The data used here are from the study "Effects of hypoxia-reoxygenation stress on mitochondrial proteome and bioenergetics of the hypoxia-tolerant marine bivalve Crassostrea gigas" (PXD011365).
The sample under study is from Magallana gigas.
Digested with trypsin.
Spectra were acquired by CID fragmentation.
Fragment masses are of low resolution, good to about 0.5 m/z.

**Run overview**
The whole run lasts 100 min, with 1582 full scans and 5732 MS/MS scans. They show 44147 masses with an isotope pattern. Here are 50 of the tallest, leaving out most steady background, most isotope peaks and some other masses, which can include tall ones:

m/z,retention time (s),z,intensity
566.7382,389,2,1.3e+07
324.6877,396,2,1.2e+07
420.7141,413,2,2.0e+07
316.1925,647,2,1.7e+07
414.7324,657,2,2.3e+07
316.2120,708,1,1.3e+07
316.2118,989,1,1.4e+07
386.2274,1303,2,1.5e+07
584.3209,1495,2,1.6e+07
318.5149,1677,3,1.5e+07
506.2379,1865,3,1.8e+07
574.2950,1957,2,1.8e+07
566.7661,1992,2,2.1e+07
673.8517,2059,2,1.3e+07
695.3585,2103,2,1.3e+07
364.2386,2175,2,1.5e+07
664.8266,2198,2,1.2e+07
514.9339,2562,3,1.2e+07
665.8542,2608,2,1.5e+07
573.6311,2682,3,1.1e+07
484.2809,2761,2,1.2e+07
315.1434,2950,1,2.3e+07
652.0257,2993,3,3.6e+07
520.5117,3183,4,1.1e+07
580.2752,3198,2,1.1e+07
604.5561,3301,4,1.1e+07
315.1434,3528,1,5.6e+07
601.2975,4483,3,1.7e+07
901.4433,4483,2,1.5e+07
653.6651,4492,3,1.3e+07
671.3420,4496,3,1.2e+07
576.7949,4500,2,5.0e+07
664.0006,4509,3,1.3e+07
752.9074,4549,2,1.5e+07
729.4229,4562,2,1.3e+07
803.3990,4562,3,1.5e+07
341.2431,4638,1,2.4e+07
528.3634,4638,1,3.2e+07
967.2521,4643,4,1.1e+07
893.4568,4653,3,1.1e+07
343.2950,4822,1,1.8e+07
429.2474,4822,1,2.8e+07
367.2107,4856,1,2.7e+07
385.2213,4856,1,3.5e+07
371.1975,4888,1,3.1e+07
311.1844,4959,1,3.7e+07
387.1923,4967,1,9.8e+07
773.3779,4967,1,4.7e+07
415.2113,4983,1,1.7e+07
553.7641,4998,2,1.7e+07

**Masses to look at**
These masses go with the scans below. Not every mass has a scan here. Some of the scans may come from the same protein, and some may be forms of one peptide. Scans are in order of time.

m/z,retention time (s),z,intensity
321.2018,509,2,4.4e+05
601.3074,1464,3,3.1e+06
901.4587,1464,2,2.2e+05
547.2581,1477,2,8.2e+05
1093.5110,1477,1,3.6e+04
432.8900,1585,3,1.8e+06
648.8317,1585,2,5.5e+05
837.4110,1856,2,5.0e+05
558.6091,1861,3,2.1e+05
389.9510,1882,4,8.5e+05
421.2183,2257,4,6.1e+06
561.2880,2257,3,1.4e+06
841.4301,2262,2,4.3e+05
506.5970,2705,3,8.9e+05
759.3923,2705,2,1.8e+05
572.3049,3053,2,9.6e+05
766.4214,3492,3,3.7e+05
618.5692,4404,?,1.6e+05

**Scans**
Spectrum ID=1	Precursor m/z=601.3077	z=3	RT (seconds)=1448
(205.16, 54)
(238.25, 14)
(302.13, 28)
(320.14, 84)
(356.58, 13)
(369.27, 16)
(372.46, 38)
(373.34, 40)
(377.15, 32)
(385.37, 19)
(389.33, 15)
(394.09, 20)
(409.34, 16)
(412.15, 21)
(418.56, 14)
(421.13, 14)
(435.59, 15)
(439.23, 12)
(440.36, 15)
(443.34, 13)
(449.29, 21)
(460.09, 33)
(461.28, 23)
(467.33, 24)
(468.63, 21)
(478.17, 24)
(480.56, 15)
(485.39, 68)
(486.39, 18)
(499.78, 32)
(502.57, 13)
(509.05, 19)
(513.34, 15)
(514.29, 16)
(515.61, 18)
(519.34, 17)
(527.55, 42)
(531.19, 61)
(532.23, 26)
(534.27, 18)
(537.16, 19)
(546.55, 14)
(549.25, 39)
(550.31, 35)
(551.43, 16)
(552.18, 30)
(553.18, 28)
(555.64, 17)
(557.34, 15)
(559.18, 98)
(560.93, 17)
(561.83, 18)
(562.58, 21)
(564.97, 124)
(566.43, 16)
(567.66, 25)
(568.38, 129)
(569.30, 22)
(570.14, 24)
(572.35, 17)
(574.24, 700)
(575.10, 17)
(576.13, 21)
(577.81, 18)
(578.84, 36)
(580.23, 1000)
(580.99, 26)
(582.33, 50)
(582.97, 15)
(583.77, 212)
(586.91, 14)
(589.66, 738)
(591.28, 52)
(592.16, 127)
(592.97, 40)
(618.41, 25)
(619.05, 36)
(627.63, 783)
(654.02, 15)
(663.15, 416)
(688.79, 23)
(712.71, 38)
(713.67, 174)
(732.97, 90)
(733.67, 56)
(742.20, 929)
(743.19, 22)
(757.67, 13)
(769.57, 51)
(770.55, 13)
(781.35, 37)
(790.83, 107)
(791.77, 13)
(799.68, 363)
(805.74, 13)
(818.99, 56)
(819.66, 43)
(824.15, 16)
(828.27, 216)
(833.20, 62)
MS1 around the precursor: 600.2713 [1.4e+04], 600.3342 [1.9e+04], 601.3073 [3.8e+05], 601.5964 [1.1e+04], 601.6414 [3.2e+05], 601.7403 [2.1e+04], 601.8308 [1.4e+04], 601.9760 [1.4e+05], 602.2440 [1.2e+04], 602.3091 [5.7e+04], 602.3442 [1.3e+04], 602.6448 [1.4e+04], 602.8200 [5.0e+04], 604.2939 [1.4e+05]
Peak labels:
769.57: y7
627.63: y12++
663.15: y13++ +A
713.67: y14++ +T
742.20: y15++ +G
799.68: y16++ +D
205.16: b2 +M(ox)G
320.14: b3 +D
377.15: b4 +G
478.17: b5 +T
549.25: b6 +A
732.97: y15-H2O++
302.13: b3-H2O
790.83: y16-H2O++ or y16-NH3++
828.27: y17++ or b17++
770.55: y7 isotope
Shortlist:
1. M(ox)GDGTAPGTTQGPLINKK: firm, 99%

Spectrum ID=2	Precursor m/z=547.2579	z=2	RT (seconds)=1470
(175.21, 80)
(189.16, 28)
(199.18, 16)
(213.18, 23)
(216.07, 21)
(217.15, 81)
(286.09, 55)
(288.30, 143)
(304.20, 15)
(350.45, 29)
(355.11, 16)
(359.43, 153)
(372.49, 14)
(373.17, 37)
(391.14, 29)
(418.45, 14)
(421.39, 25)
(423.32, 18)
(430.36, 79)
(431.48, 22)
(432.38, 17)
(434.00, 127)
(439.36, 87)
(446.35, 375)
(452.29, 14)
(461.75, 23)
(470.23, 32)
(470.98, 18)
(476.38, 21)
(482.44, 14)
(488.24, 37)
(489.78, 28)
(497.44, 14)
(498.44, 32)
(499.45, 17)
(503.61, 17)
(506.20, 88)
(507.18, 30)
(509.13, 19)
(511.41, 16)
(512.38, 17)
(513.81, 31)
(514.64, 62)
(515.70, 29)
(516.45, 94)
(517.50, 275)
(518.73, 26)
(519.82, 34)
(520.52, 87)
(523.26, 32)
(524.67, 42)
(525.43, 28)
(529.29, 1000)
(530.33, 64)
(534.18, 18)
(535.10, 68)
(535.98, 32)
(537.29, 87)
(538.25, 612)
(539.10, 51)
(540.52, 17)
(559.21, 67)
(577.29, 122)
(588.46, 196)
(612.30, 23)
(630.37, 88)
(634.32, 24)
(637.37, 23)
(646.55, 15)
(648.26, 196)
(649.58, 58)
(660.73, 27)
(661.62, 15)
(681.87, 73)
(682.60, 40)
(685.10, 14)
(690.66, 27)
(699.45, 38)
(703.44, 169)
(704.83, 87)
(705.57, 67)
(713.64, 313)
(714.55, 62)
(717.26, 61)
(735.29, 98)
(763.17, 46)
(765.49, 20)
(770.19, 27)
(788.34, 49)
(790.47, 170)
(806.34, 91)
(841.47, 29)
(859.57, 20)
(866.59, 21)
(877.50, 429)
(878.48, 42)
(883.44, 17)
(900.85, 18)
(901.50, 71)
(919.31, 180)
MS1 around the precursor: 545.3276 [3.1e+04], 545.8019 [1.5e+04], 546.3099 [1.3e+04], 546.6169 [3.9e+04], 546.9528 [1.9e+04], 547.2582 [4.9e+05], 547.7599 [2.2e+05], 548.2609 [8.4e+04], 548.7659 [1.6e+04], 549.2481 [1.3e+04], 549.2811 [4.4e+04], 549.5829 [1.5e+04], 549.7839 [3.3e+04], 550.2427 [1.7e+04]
Peak labels:
175.21: y1 +R
288.30: y2 +I
359.43: y3 +A
446.35: y4 +S
517.50: y5 +A
588.46: y6 +A
703.44: y7 +D
790.47: y8 +S
877.50: y9 +S
439.36: y9++
217.15: b2 +DT
391.14: b4 +SS
506.20: b5 +D
577.29: b6 +A
648.26: b7 +A
735.29: b8 +S
806.34: b9 +A
859.57: y9-H2O
286.09: b3-H2O
373.17: b4-H2O
488.24: b5-H2O
559.21: b6-H2O
630.37: b7-H2O
717.26: b8-H2O
788.34: b9-H2O
901.50: b10-H2O
189.16: a2
538.25: precursor-H2O++
507.18: b5 isotope
878.48: y9 isotope
Shortlist:
1. DTSSDAASAIR: firm, 99%

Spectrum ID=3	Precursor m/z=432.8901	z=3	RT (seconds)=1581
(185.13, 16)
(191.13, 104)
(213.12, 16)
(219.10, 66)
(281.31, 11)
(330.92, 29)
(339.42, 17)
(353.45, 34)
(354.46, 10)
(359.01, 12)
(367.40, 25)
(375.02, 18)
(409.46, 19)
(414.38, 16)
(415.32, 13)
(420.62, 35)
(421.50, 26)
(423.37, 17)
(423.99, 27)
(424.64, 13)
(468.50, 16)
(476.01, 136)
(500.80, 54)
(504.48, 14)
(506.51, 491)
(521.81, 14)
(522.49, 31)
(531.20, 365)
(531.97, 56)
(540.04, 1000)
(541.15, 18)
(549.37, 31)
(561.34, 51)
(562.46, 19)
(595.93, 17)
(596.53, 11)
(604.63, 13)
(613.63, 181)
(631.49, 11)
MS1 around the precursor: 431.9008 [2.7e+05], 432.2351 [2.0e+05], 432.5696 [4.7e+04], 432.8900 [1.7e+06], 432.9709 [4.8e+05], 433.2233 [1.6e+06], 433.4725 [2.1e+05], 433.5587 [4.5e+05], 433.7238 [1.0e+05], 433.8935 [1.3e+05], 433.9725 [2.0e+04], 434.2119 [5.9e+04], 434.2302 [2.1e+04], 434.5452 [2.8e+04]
Peak labels:
549.37: y5
476.01: y8++ +SWK
540.04: y9++ +Q
613.63: y10++ +F
219.10: b2 +AF
191.13: a2
Shortlist:
1. AFQSWKETTAK: firm, 99%

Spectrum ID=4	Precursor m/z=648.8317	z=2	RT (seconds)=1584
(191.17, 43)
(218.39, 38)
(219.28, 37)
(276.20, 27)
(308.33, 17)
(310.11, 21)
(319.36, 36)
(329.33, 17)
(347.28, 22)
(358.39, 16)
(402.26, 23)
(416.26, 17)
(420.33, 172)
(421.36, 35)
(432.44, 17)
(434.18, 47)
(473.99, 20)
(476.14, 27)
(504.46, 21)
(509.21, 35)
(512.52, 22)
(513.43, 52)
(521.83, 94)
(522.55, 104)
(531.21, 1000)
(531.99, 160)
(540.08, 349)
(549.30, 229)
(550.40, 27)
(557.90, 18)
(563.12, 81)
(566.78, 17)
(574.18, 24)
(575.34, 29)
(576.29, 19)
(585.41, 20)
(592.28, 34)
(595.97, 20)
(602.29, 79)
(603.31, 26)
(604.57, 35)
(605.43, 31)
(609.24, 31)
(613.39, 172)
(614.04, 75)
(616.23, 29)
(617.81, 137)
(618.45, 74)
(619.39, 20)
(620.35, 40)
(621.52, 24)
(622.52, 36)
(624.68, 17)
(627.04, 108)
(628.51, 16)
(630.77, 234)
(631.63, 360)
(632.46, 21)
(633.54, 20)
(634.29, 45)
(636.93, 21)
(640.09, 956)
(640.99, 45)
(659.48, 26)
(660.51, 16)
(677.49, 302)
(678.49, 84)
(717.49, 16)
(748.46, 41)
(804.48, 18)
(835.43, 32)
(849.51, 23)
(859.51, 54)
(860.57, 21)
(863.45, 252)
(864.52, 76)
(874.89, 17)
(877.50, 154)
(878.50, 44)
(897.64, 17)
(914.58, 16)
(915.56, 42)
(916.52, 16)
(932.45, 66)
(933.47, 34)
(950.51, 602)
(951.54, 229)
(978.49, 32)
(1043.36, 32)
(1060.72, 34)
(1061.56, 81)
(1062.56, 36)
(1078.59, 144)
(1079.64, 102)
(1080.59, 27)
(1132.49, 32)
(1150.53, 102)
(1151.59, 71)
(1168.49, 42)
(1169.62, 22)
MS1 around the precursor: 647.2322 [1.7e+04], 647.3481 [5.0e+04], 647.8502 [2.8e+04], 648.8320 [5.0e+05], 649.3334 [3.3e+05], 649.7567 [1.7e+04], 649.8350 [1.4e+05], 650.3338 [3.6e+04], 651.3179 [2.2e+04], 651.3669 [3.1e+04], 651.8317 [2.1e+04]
Same neutral mass as scan 3, at another charge and at about the same time. The peaks in common include scan 3's y5, y9++ and y10++.
Peak labels:
420.33: y4
549.30: y5 +E
677.49: y6 +K
863.45: y7 +W
950.51: y8 +S
1078.59: y9 +Q
540.08: y9++
613.39: y10++ +F
347.28: b3 +AFQ
434.18: b4 +S
620.35: b5 +W
748.46: b6 +K
877.50: b7 +E
978.49: b8 +T
1150.53: b10 +TA
402.26: y4-H2O
659.48: y6-H2O
932.45: y8-H2O
416.26: b4-H2O
602.29: b5-H2O
859.51: b7-H2O
1132.49: b10-H2O
191.17: a2
592.28: a5
1061.56: b9-H2O or y9-NH3
640.09: precursor-H2O++
421.36: y4 isotope
550.40: y5 isotope
678.49: y6 isotope
860.57: b7-H2O isotope
864.52: y7 isotope
878.50: b7 isotope
951.54: y8 isotope
1151.59: b10 isotope
Shortlist:
1. AFQSWKETTAK: firm, 99%

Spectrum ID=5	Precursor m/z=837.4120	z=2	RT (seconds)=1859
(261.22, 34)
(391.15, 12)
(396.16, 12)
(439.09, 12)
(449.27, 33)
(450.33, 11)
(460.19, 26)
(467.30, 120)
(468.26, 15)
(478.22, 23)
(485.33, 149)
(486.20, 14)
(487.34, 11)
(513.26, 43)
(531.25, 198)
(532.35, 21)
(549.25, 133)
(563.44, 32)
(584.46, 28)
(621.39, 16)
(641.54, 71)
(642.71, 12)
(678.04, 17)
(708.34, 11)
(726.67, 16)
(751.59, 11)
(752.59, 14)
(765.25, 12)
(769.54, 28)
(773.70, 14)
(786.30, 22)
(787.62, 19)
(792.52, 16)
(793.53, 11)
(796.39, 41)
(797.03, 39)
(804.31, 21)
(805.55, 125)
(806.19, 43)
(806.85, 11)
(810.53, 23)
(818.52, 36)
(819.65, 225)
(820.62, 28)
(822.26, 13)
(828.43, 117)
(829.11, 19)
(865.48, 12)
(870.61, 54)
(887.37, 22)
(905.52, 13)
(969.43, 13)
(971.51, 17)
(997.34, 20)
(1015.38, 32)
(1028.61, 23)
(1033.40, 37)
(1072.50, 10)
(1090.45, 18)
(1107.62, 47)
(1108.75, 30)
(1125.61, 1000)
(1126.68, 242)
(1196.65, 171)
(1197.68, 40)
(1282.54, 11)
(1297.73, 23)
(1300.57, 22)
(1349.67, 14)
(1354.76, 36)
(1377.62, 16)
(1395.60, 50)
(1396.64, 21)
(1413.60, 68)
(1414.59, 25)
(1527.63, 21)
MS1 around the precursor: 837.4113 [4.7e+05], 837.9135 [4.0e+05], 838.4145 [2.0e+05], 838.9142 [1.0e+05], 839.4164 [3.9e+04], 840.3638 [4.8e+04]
Against scan 1, the neutral mass is about 128.09 Da lighter. Shared peaks include that scan's b5 and b6. Moved by the same mass, divided by the ion's charge: that scan's y7 to 641.54 (y6 here), y12++ to 563.44 (y11++ here).
Peak labels:
261.22: y2 +NK
584.46: y5 +PLI
641.54: y6 +G
769.54: y7 +Q
870.61: y8 +T
1028.61: y10 +GT
1125.61: y11 +P
563.44: y11++
1196.65: y12 +A
1297.73: y13 +T
1354.76: y14 +G
478.22: b5
549.25: b6 +A
804.31: b9 +PGT
1033.40: b11 +TQ
1090.45: b12 +G
1300.57: b14 +PL
1413.60: b15 +I
1527.63: b16 +N
1107.62: y11-H2O
460.19: b5-H2O
531.25: b6-H2O
786.30: b9-H2O
887.37: b10-H2O
1015.38: b11-H2O
1395.60: b15-H2O
828.43: precursor-H2O++
532.35: b6-H2O isotope
642.71: y6 isotope
1108.75: y11-H2O isotope
1126.68: y11 isotope
1197.68: y12 isotope
1414.59: b15 isotope
Shortlist:
1. M(ox)GDGTAPGTTQGPLINK: firm, 99%

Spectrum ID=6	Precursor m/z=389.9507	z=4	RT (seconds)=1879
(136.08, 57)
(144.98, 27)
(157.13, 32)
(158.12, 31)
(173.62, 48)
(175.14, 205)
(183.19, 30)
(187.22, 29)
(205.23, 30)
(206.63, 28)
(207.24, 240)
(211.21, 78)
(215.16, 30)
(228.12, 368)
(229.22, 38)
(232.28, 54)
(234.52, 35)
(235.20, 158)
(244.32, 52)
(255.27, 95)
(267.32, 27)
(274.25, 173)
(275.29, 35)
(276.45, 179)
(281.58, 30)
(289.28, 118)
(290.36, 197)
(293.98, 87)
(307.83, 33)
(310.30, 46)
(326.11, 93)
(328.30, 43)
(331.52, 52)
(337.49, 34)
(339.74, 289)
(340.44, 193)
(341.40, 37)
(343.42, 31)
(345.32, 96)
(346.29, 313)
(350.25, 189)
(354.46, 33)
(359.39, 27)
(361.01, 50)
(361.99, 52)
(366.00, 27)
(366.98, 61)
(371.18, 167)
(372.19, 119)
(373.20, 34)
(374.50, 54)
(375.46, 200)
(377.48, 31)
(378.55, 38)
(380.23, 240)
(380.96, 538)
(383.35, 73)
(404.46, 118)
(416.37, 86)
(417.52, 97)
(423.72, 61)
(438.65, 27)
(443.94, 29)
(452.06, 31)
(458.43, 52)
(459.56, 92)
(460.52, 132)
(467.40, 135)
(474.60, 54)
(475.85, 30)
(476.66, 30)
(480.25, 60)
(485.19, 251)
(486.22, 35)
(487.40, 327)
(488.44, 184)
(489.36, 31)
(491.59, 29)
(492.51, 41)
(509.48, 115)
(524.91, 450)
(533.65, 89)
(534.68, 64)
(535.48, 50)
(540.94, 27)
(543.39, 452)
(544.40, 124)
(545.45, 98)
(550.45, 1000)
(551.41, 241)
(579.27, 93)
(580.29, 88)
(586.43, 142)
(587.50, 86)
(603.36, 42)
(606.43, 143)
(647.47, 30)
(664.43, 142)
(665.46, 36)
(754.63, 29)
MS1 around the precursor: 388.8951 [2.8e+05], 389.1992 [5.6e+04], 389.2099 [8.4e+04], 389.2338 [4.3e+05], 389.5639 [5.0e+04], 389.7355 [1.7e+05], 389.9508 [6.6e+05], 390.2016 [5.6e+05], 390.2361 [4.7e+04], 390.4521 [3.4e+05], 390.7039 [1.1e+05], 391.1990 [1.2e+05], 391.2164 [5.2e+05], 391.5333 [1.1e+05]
Peak labels: nothing assigned
Shortlist: no peptide assigned

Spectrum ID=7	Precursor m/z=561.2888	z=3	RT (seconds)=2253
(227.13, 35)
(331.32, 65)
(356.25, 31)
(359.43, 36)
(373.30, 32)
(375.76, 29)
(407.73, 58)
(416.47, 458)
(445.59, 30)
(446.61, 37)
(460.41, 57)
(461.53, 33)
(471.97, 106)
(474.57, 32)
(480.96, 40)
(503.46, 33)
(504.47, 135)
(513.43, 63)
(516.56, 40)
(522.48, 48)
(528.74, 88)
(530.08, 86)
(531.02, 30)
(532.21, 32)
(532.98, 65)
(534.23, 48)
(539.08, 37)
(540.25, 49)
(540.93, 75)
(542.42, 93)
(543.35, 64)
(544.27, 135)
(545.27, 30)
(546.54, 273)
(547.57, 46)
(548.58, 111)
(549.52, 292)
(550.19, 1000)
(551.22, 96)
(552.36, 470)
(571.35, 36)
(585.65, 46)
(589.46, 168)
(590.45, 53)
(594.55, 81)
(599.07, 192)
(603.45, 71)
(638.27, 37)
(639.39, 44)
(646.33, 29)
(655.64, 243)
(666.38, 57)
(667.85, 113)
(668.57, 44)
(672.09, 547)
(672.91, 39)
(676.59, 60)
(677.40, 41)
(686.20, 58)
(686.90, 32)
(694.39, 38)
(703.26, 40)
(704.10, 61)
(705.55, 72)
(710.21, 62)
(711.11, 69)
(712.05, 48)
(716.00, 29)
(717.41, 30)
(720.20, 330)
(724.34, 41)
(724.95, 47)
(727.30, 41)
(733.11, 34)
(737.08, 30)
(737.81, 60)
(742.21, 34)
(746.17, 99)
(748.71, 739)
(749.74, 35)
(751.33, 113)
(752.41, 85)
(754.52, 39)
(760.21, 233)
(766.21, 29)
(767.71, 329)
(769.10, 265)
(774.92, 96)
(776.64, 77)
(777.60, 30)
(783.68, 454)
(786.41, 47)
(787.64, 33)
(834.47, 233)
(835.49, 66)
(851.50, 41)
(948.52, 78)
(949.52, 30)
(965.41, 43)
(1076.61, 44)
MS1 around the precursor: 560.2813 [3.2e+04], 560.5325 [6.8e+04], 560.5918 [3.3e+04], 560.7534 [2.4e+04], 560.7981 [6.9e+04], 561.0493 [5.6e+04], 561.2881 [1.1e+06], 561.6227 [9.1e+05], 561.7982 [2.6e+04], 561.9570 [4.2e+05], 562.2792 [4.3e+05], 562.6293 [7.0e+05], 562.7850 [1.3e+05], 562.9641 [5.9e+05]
Peak labels:
331.32: y3 +LAK
460.41: y4 +E
589.46: y5 +E
717.41: y6 +K
416.47: y7++ +N
549.52: y9++ +HE
599.07: y10++ +V
655.64: y11++ +L
720.20: y12++ +E
748.71: y13++ +G
373.30: b3 +WGE
851.50: b7
965.41: b8 +N
471.97: y8-H2O++
590.45: y5 isotope
Shortlist:
1. WGELVHENKEELAK: firm, 99%

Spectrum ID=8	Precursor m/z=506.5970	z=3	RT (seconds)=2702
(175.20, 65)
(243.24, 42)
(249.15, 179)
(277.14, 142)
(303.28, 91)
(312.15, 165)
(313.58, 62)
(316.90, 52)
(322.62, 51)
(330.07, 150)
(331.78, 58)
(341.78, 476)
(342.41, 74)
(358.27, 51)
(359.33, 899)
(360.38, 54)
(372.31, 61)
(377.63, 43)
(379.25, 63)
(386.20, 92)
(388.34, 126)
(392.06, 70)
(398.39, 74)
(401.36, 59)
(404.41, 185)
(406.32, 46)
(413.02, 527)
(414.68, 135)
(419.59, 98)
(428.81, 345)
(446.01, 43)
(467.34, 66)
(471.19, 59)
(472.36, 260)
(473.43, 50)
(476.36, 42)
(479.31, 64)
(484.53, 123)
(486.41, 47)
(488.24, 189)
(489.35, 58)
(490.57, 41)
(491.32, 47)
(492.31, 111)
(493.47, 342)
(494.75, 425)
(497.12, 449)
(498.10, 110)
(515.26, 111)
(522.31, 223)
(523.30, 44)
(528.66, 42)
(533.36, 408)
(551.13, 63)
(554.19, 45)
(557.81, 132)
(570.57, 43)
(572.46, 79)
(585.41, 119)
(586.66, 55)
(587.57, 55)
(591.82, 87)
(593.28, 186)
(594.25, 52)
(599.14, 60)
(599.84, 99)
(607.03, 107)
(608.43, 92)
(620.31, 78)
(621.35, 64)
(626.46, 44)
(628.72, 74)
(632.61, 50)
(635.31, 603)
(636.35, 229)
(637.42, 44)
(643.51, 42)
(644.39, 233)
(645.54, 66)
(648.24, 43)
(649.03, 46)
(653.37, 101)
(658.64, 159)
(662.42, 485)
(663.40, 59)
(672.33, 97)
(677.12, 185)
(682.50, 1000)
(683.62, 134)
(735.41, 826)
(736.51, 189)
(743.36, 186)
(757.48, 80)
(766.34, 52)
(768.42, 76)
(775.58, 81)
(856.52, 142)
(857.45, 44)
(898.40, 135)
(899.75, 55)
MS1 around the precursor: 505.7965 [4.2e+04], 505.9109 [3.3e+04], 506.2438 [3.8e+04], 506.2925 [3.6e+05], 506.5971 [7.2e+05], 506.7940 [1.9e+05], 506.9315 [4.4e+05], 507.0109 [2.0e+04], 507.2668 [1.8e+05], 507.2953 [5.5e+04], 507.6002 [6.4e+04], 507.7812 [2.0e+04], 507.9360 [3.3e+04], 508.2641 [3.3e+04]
Peak labels:
175.20: y1 +R
303.28: y2 +Q
404.41: y3 +T
533.36: y4 +E
662.42: y5 +E
775.58: y6 +L
388.34: y6++
467.34: y8++ +SA
585.41: b5
743.36: b7 +SA
856.52: b8 +L
428.81: b8++
493.47: b9++ +E
557.81: b10++ +E
608.43: b11++ +T
386.20: y3-H2O
515.26: y4-H2O
644.39: y5-H2O
484.53: b9-H2O++
672.33: b6 or b12++
645.54: y5-H2O isotope
663.40: y5 isotope
857.45: b8 isotope
Shortlist:
1. VKDLESALEETQR: firm, 99%

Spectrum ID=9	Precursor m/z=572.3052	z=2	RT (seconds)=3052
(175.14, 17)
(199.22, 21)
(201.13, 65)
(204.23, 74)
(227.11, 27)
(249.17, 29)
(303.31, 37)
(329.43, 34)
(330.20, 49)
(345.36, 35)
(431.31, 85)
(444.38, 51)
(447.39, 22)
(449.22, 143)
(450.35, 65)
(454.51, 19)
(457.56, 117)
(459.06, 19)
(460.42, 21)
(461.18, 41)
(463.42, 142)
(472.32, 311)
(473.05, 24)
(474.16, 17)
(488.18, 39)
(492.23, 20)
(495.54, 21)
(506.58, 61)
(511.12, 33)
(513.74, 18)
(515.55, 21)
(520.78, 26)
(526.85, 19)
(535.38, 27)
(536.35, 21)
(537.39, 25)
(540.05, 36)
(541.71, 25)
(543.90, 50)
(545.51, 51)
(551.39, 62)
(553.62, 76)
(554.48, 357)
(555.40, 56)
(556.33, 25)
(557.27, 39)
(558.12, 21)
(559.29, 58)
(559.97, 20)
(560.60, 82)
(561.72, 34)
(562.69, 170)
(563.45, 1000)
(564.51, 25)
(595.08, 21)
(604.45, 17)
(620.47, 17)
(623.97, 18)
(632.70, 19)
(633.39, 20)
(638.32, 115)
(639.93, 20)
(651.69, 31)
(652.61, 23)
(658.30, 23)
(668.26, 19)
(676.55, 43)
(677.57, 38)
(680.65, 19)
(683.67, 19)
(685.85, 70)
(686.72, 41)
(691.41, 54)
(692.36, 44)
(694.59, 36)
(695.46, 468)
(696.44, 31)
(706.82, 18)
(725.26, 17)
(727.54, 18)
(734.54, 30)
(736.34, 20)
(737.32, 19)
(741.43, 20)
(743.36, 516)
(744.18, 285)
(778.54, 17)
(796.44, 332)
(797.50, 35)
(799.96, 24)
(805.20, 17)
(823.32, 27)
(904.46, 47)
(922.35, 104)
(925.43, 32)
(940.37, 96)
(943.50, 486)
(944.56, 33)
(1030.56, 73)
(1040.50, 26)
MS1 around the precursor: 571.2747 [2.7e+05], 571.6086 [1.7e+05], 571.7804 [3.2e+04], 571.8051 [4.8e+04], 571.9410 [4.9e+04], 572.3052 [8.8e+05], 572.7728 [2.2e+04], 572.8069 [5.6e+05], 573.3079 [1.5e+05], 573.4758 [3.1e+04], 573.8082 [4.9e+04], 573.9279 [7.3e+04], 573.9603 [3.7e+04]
Peak labels:
204.23: y2 +GK
303.31: y3 +V
551.39: y5 +TF
638.32: y6 +S
695.46: y7 +G
796.44: y8 +T
943.50: y9 +F
472.32: y9++
1030.56: y10 +S
201.13: b2 +LS
449.22: b4 +FT
940.37: b9
925.43: y9-H2O
463.42: y9-H2O++
330.20: b3-H2O
431.31: b4-H2O
488.18: b5-H2O
922.35: b9-H2O
563.45: precursor-H2O++
696.44: y7 isotope
797.50: y8 isotope
944.56: y9 isotope
Shortlist:
1. LSFTGSTFVGK: firm, 99%

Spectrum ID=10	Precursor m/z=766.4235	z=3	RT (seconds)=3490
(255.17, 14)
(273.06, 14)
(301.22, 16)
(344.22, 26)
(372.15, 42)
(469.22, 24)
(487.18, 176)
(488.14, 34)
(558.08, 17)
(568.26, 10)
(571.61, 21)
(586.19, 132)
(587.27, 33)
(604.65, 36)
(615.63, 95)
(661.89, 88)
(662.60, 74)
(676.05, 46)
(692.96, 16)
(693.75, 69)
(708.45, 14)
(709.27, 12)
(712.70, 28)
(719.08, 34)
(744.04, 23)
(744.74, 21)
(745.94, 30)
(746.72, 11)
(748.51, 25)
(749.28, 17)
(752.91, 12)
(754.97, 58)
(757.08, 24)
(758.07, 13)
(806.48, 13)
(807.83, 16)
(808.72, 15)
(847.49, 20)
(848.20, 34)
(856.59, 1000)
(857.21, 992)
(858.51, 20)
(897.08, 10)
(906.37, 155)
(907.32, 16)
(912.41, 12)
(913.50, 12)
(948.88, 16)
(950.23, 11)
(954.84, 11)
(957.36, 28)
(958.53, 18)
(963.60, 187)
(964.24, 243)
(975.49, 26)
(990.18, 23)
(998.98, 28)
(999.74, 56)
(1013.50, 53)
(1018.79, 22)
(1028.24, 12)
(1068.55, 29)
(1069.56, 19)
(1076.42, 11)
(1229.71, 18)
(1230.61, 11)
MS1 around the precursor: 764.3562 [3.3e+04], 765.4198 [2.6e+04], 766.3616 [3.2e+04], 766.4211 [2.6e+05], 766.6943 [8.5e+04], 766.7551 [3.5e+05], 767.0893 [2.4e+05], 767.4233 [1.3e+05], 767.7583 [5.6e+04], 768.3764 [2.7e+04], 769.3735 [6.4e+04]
Peak labels:
1229.71: y11
615.63: y11++
744.04: y13++ +TR
856.59: y15++ +PQ
963.60: y17++ +DV
372.15: b3 +(ac)-TEV
487.18: b4 +D
586.19: b5 +V
1068.55: b9
847.49: y15-H2O++
469.22: b4-H2O
344.22: a3
906.37: y16++ or y8
488.14: b4 isotope
587.27: b5 isotope
1069.56: b9 isotope
1230.61: y11 isotope
Shortlist:
1. (ac)-TEVDVPQTRPPEPLSIHIVK: firm, 99%

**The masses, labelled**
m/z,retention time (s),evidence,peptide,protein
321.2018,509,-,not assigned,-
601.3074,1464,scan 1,M(ox)GDGTAPGTTQGPLINKK,"Succinate-semialdehyde dehydrogenase, mitochondrial (K1PV02)"
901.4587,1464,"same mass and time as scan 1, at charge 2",M(ox)GDGTAPGTTQGPLINKK,"Succinate-semialdehyde dehydrogenase, mitochondrial (K1PV02)"
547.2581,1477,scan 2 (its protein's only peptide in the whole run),DTSSDAASAIR,Collagen alpha-3(VI) chain (A0A8W8KTL2) (rests on one peptide)
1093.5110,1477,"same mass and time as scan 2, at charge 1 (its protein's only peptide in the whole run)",DTSSDAASAIR,Collagen alpha-3(VI) chain (A0A8W8KTL2) (rests on one peptide)
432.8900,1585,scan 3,AFQSWKETTAK,"Succinate-semialdehyde dehydrogenase, mitochondrial (K1PV02)"
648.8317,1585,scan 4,AFQSWKETTAK,"Succinate-semialdehyde dehydrogenase, mitochondrial (K1PV02)"
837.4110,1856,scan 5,M(ox)GDGTAPGTTQGPLINK,"Succinate-semialdehyde dehydrogenase, mitochondrial (K1PV02)"
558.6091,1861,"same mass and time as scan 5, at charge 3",M(ox)GDGTAPGTTQGPLINK,"Succinate-semialdehyde dehydrogenase, mitochondrial (K1PV02)"
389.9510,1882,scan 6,not assigned,-
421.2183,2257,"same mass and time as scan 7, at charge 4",WGELVHENKEELAK,"Succinate-semialdehyde dehydrogenase, mitochondrial (K1PV02)"
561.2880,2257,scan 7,WGELVHENKEELAK,"Succinate-semialdehyde dehydrogenase, mitochondrial (K1PV02)"
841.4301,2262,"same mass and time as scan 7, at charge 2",WGELVHENKEELAK,"Succinate-semialdehyde dehydrogenase, mitochondrial (K1PV02)"
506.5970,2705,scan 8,VKDLESALEETQR,Paramyosin (K1QTC1)
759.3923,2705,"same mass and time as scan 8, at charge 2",VKDLESALEETQR,Paramyosin (K1QTC1)
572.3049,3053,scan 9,LSFTGSTFVGK,"Succinate-semialdehyde dehydrogenase, mitochondrial (K1PV02)"
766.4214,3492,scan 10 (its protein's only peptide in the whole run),(ac)-TEVDVPQTRPPEPLSIHIVK,Cilia- and flagella-associated protein 70 (A0A8W8HWU7) (rests on one peptide)
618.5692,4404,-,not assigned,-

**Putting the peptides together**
- Scans 1, 3, 4, 5, 7 and 9: 5 peptides of Succinate-semialdehyde dehydrogenase, mitochondrial (CGI_10008392, K1PV02, Magallana gigas). These scans cover residues 94-104, 113-126, 266-276 and 356-373 of its 702 residues.